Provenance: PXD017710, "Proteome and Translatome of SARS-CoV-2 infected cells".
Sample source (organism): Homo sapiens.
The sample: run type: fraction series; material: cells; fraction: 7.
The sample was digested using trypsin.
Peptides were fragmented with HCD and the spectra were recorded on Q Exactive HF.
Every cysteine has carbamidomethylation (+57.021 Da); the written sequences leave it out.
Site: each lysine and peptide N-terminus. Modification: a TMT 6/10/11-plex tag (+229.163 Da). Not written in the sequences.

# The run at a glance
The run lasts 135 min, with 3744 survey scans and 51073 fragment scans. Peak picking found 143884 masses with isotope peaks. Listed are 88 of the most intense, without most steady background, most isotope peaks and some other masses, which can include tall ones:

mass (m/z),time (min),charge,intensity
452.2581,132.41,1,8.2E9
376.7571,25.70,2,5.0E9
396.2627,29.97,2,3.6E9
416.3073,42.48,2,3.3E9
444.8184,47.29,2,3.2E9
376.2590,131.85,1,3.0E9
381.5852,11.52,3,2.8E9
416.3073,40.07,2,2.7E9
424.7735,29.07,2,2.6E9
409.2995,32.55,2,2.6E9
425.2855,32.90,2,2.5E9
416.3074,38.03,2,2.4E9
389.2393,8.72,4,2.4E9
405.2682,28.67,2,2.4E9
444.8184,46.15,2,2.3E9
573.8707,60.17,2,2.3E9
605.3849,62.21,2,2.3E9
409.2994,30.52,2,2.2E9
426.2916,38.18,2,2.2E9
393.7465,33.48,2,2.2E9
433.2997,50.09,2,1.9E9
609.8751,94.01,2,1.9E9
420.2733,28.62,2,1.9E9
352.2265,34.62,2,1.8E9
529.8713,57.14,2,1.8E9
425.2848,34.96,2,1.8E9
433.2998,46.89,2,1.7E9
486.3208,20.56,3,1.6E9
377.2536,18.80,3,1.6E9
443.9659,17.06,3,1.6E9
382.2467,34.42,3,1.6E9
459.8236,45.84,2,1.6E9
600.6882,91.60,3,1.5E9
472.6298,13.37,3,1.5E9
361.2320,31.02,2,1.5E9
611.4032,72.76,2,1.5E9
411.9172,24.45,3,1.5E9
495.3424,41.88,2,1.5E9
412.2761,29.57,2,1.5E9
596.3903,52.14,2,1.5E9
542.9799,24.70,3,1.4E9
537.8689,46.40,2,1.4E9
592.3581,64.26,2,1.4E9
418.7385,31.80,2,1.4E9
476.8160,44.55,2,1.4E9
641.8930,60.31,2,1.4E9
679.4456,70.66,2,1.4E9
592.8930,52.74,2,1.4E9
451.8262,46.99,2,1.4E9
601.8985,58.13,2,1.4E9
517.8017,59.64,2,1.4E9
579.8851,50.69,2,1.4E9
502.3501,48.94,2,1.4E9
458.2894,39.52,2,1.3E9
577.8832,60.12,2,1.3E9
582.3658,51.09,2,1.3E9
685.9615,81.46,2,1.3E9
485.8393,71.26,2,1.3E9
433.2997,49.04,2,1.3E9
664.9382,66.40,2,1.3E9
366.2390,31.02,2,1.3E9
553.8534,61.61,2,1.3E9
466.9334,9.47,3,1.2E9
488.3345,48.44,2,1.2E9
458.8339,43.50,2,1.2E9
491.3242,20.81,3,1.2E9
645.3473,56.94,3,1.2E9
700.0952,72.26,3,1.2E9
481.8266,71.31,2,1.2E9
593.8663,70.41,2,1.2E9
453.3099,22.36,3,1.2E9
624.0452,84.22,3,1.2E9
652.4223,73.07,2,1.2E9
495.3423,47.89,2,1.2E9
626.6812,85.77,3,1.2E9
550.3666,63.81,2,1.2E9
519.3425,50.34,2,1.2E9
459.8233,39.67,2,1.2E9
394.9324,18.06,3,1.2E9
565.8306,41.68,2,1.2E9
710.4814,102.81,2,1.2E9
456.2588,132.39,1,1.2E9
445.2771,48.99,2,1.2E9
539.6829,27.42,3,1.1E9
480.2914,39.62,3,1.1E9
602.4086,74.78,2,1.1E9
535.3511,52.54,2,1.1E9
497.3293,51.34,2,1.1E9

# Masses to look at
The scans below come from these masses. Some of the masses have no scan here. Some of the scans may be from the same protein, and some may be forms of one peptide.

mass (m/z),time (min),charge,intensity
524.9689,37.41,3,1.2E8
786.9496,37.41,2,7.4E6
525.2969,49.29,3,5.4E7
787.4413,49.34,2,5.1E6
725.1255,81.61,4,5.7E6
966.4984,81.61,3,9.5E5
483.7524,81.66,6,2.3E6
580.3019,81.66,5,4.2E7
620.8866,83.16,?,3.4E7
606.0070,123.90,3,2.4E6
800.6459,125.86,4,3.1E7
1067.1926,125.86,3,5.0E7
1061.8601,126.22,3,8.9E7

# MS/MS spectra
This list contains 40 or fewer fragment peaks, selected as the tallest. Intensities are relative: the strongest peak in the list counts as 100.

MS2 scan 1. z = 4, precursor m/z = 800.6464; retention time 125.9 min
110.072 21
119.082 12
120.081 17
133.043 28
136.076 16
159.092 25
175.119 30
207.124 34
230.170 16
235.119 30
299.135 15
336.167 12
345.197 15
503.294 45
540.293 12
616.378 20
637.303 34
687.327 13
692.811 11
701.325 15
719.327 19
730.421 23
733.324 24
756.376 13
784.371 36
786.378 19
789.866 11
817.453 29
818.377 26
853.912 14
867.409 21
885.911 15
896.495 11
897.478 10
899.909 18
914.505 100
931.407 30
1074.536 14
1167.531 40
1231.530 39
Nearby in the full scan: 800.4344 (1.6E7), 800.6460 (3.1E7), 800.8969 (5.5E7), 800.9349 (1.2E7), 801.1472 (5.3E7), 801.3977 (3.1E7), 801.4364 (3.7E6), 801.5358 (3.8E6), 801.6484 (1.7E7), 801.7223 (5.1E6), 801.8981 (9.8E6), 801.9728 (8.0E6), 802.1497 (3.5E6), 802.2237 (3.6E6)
Fragment matches: y1 (175.119), y5 (503.294), y6 (616.378), y7 (730.421), y8 (817.453), y9 (914.505), y10 (1074.536), b1 (345.197), b3 (637.303), b4 (784.371), b5 (931.407), b7 (1231.530), b9++ (733.324), b10++ (789.866), b11++ (818.377), b12++ (899.909), y9-H2O (896.495), y9-NH3 (897.478), b5-CH4SO (867.409), b7-CH4SO (1167.531), a4 (756.376), int. PH-CO (207.124), int. PH (235.119), int. PSN (299.135), Imm-H (110.072), Imm-F (120.081), Imm-C(cam) (133.043), Imm-Y (136.076), Imm-W (159.092), cleaved tag (230.170)
Proposed peptide: DYEFM[Oxidation]WNPHLGYILTCPSNLGTGLR - 0.99
Protein: Creatine kinase B-type (CKB, P12277)

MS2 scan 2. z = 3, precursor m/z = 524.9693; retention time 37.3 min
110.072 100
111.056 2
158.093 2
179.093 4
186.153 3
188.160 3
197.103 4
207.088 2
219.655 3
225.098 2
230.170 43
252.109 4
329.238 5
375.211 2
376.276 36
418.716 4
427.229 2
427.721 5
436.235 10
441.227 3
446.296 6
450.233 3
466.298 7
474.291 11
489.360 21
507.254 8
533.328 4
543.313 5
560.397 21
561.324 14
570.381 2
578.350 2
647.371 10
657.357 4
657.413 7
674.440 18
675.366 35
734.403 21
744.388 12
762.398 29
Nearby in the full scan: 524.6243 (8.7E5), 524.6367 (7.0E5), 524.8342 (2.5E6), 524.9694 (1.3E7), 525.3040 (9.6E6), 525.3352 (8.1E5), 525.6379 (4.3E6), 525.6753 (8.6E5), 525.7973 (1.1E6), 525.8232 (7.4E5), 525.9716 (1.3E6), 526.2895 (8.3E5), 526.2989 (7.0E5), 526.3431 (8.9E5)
Fragment matches: y1 (376.276), y2 (489.360), y3 (560.397), y4 (674.440), b2 (474.291), b3 (561.324), b4 (675.366), b5 (762.398), b6++ (450.233), b7++ (507.254), y4-NH3 (657.413), b3-H2O (543.313), b4-H2O (657.357), b5-H2O (744.388), b6-H2O++ (441.227), a2 (446.296), a3 (533.328), a4 (647.371), a5 (734.403), int. SH-CO (197.103), int. SH-H2O (207.088), int. SH (225.098), int. HN (252.109), Imm-H (110.072), cleaved tag (230.170)
Proposed peptide: PFSNSHNALK - 0.99
Protein: Creatine kinase B-type (CKB, P12277)

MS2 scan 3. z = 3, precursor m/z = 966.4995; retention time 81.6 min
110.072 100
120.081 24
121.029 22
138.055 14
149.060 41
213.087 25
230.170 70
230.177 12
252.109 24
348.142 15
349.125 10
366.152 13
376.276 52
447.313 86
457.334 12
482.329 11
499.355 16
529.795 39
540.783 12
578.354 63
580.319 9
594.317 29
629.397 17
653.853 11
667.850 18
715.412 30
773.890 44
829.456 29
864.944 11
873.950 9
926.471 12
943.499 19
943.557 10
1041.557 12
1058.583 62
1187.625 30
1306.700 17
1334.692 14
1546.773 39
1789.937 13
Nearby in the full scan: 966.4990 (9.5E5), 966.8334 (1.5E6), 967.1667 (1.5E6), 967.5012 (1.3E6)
Fragment matches: y1 (376.276), y2 (447.313), y3 (578.354), y4 (715.412), y5 (829.456), y6 (943.499), y7++ (540.783), b2 (499.355), b6 (943.557), b7 (1058.583), b7++ (529.795), b8 (1187.625), b8++ (594.317), b9 (1334.692), b9++ (667.850), b11 (1546.773), b11++ (773.890), b13++ (873.950), y6-NH3 (926.471), b2-NH3 (482.329), b3-NH3 (629.397), b7-NH3 (1041.557), b13-H2O++ (864.944), a9 (1306.700), int. PD (213.087), int. HN (252.109), int. HNN (366.152), Imm-H (110.072), Imm-F (120.081), cleaved tag (230.170)
Proposed peptide: LRFPAEDEFPDLSAHNNHMAK - 0.99
Protein: Creatine kinase B-type (CKB, P12277)

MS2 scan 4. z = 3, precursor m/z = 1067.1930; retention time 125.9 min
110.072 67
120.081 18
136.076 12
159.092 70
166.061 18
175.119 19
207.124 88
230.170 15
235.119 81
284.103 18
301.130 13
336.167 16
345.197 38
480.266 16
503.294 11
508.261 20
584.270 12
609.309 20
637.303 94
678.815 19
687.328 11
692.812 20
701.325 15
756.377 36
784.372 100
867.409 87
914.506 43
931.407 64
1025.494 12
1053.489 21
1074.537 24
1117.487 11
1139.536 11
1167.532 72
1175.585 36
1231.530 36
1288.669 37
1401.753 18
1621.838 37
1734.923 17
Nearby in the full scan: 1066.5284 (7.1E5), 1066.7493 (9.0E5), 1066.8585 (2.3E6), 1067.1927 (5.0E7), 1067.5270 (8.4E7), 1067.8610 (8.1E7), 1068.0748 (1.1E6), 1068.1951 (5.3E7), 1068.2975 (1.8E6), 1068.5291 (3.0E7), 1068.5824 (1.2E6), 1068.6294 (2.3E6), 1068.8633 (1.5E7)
The same neutral mass as scan 1, in a different charge state and at about the same time. Shared peaks include scan 1's b3, b4, b5, b7, y1, y5, y9 and y10.
Fragment matches: y1 (175.119), y5 (503.294), y9 (914.506), y10 (1074.537), y11 (1175.585), y12 (1288.669), y13 (1401.753), y15 (1621.838), y16 (1734.923), b1 (345.197), b2 (508.261), b3 (637.303), b4 (784.372), b5 (931.407), b6 (1117.487), b7 (1231.530), b5-CH4SO (867.409), b6-CH4SO (1053.489), b7-CH4SO (1167.532), a2 (480.266), a3 (609.309), a4 (756.377), int. PH-CO (207.124), int. PH (235.119), int. WN (301.130), Imm-H (110.072), Imm-F (120.081), Imm-Y (136.076), Imm-W (159.092), cleaved tag (230.170)
Proposed peptide: DYEFM[Oxidation]WNPHLGYILTCPSNLGTGLR - 0.99
Protein: Creatine kinase B-type (CKB, P12277)

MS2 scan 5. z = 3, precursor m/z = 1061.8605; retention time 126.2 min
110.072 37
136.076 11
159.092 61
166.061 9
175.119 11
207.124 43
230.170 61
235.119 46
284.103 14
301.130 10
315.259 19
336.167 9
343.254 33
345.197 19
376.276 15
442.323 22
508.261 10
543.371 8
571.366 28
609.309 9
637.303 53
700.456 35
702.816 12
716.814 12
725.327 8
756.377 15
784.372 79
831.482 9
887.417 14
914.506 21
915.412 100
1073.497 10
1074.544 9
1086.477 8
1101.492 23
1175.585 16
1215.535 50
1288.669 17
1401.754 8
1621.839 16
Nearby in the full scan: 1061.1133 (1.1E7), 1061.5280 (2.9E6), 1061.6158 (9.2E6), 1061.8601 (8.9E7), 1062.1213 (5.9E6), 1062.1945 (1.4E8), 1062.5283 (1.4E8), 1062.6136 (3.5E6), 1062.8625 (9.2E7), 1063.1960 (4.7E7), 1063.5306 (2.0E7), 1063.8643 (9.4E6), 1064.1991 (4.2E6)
Relative to scan 1, this peptide measures about 16.00 Da lighter. Recurring here: that scan's b1, b3, b4, y1, y9 and y10. Shifted by that mass, divided by the ion's charge: scan 1's b5 to 915.412, b7 to 1215.535, b9++ to 725.327.
Fragment matches: y1 (175.119), y9 (914.506), y10 (1074.544), y11 (1175.585), y12 (1288.669), y13 (1401.754), y15 (1621.839), b1 (345.197), b2 (508.261), b3 (637.303), b4 (784.372), b5 (915.412), b6 (1101.492), b7 (1215.535), b9++ (725.327), b9-NH3++ (716.814), a3 (609.309), a4 (756.377), a5 (887.417), a6 (1073.497), int. PH-CO (207.124), int. PH (235.119), int. WN (301.130), Imm-H (110.072), Imm-Y (136.076), Imm-W (159.092), cleaved tag (230.170)
Proposed peptide: DYEFMWNPHLGYILTCPSNLGTGLR - 0.99
Protein: Creatine kinase B-type (CKB, P12277)

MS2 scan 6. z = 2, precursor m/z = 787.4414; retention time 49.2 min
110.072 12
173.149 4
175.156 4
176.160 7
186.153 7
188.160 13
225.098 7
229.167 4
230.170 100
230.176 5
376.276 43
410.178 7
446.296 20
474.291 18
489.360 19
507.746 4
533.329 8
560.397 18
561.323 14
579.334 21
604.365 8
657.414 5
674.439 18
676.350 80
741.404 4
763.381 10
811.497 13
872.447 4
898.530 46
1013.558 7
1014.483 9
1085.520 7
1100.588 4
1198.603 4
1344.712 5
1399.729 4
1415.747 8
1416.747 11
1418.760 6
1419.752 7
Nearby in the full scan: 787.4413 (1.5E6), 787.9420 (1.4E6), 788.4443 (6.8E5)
Against scan 2, this peptide measures about 0.98 Da heavier. Recurring here: scan 2's b2, b3, y1, y2, y3 and y4. Shifted by that mass, divided by the ion's charge: that scan's b4 to 676.350, b5 to 763.381, b7++ to 507.746.
Fragment matches: y1 (376.276), y2 (489.360), y3 (560.397), y4 (674.439), y5 (811.497), y6 (898.530), y7 (1013.558), y8 (1100.588), b2 (474.291), b3 (561.323), b4 (676.350), b5 (763.381), b7 (1014.483), b7++ (507.746), b8 (1085.520), b9 (1198.603), y4-NH3 (657.414), a2 (446.296), a3 (533.329), int. SH (225.098), int. SHNA (410.178), Imm-H (110.072), cleaved tag (230.170)
Proposed peptide: PFSN[Deamidated]SHNALK - 0.99
Protein: Creatine kinase B-type (CKB, P12277)

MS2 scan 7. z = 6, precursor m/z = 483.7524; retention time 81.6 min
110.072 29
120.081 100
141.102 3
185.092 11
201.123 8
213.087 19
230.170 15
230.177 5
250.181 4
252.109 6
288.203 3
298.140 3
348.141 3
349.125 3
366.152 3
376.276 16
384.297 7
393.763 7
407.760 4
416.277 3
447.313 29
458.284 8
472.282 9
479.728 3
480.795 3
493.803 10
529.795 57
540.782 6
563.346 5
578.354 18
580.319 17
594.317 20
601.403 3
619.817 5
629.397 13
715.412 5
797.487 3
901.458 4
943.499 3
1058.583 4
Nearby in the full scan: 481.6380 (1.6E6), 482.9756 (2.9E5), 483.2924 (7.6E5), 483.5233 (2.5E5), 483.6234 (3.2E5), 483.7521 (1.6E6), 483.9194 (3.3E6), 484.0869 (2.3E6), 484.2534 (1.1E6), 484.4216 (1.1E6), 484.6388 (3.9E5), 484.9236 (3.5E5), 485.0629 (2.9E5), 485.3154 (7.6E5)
Same neutral mass as scan 3, in a different charge state and at about the same time. Shared peaks include scan 3's b7++, b8++, y1, y2, y3, y4, y6 and y7++.
Fragment matches: y1 (376.276), y2 (447.313), y3 (578.354), y4 (715.412), y6 (943.499), y7++ (540.782), y9++ (619.817), b2++ (250.181), b5++ (407.760), b6++ (472.282), b7 (1058.583), b7++ (529.795), b8++ (594.317), b3-NH3 (629.397), b5-NH3 (797.487), int. PD-CO (185.092), int. LS (201.123), int. PD (213.087), int. HN (252.109), int. PAE (298.140), int. HNN (366.152), Imm-H (110.072), Imm-F (120.081), cleaved tag (230.170)
Proposed peptide: LRFPAEDEFPDLSAHNNHMAK - 0.99
Protein: Creatine kinase B-type (CKB, P12277)

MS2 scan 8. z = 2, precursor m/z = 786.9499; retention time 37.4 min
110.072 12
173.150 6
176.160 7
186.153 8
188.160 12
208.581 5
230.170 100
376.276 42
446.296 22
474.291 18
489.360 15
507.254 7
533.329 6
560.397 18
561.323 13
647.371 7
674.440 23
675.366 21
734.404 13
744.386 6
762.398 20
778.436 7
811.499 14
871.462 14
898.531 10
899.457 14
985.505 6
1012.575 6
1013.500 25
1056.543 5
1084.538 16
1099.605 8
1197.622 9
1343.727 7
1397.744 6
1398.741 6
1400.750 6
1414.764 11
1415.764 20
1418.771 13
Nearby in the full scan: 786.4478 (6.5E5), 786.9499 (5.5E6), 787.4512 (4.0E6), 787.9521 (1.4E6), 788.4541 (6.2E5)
Same neutral mass as scan 2, at another charge and at about the same time. The peaks in common include that scan's b3, b4, b5, b7++, y1, y2, y3 and y4.
Fragment matches: y1 (376.276), y2 (489.360), y3 (560.397), y4 (674.440), y5 (811.499), y6 (898.531), y7 (1012.575), y8 (1099.605), b2 (474.291), b3 (561.323), b4 (675.366), b5 (762.398), b6 (899.457), b7 (1013.500), b7++ (507.254), b8 (1084.538), b9 (1197.622), b5-H2O (744.386), a2 (446.296), a3 (533.329), a4 (647.371), a5 (734.404), a6 (871.462), a7 (985.505), a8 (1056.543), precursor-NH3++ (778.436), Imm-H (110.072), cleaved tag (230.170)
Proposed peptide: PFSNSHNALK - 0.99
Protein: Creatine kinase B-type (CKB, P12277)

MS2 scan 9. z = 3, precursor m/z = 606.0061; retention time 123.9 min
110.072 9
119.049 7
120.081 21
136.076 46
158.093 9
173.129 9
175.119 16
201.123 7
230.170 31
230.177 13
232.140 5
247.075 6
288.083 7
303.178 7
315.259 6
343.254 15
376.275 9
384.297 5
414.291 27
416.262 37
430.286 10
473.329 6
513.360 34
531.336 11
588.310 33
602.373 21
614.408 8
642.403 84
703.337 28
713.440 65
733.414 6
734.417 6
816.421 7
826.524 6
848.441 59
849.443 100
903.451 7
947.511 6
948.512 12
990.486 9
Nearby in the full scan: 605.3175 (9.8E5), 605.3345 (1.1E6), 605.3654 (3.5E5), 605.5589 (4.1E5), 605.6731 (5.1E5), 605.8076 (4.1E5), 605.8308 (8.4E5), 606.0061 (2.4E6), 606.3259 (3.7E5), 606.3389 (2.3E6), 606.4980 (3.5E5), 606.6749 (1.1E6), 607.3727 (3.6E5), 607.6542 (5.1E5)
Fragment matches: y1 (175.119), y2 (232.140), y3 (303.178), y4 (416.262), y6 (588.310), y7 (703.337), y8 (816.421), y9 (903.451), y10 (990.486), b1 (343.254), b2 (414.291), b3 (513.360), b4 (642.403), b5 (713.440), b6 (826.524), y1-NH3 (158.093), a1 (315.259), a4 (614.408), int. LS-CO (173.129), int. LS (201.123), int. DGD (288.083), cleaved tag (230.170)
Proposed peptide: LAVEALSSLDGDLAGR - 0.99
Protein: Creatine kinase B-type (CKB, P12277)

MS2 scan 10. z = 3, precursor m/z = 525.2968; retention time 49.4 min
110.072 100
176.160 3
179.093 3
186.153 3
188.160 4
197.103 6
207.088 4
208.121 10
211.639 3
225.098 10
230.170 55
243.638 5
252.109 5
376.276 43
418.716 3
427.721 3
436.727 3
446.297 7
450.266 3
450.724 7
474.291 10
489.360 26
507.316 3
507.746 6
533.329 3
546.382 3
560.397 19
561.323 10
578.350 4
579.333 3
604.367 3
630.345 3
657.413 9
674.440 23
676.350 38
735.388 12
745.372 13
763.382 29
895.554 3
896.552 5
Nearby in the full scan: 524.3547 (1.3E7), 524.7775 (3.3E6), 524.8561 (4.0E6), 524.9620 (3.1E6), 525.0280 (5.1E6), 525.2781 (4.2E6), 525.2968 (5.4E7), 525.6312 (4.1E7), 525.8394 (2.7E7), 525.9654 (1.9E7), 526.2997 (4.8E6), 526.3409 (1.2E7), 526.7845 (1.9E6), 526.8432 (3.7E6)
Same neutral mass as scan 6, at another charge and at about the same time. Recurring here: scan 6's b3, b4, b5, b7++, y1, y2, y3 and y4.
Fragment matches: y1 (376.276), y2 (489.360), y3 (560.397), y4 (674.440), b2 (474.291), b3 (561.323), b4 (676.350), b5 (763.382), b6++ (450.724), b7++ (507.746), y4-NH3 (657.413), b5-H2O (745.372), a2 (446.297), a3 (533.329), a5 (735.388), int. SH-CO (197.103), int. SH-H2O (207.088), int. SH (225.098), int. HN (252.109), Imm-H (110.072), cleaved tag (230.170)
Proposed peptide: PFSN[Deamidated]SHNALK - 0.99
Protein: Creatine kinase B-type (CKB, P12277)

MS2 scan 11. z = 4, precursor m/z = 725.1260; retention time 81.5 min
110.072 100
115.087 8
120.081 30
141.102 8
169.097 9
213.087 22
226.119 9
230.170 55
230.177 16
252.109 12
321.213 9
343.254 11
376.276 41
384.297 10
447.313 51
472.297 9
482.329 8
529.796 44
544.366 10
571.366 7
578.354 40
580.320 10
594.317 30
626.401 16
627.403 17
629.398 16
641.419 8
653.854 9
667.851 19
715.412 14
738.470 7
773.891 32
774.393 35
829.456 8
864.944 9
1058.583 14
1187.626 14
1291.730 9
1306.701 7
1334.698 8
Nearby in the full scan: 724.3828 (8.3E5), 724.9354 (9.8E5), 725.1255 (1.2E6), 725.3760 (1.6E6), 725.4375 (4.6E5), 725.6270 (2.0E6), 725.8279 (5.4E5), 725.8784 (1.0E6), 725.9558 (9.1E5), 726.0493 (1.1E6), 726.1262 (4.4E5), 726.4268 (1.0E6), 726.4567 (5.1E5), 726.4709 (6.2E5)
The same neutral mass as scan 3, at another charge and at about the same time. Recurring here: scan 3's b9, b9++, b11++, y1, y2, y3, y4 and y5.
Fragment matches: y1 (376.276), y2 (447.313), y3 (578.354), y4 (715.412), y5 (829.456), b1 (343.254), b7 (1058.583), b7++ (529.796), b8 (1187.626), b8++ (594.317), b9 (1334.698), b9++ (667.851), b11++ (773.891), b2-NH3 (482.329), b3-NH3 (629.398), b13-H2O++ (864.944), a9 (1306.701), int. PA-CO (141.102), int. PA (169.097), int. PD (213.087), int. HN (252.109), Imm-H (110.072), Imm-F (120.081), cleaved tag (230.170), b11++ isotope (774.393)
Proposed peptide: LRFPAEDEFPDLSAHNNHMAK - 0.99
Protein: Creatine kinase B-type (CKB, P12277)

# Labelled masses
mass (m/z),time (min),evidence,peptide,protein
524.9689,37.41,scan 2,PFSNSHNALK,CKB
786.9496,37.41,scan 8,PFSNSHNALK,CKB
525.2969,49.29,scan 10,PFSN[Deamidated]SHNALK,CKB
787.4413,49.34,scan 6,PFSN[Deamidated]SHNALK,CKB
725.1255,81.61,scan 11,LRFPAEDEFPDLSAHNNHMAK,CKB
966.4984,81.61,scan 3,LRFPAEDEFPDLSAHNNHMAK,CKB
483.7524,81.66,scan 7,LRFPAEDEFPDLSAHNNHMAK,CKB
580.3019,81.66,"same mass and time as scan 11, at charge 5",LRFPAEDEFPDLSAHNNHMAK,CKB
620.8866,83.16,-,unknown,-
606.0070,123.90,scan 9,LAVEALSSLDGDLAGR,CKB
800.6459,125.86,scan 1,DYEFM[Oxidation]WNPHLGYILTCPSNLGTGLR,CKB
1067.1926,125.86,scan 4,DYEFM[Oxidation]WNPHLGYILTCPSNLGTGLR,CKB
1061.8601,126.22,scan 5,DYEFMWNPHLGYILTCPSNLGTGLR,CKB

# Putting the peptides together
- Scans 1, 2, 3, 4, 5, 6, 7, 8, 9, 10 and 11: 4 peptides of Creatine kinase B-type (CKB, P12277). These scans cover residues 2-32, 157-172 and 268-292 of its 381 residues.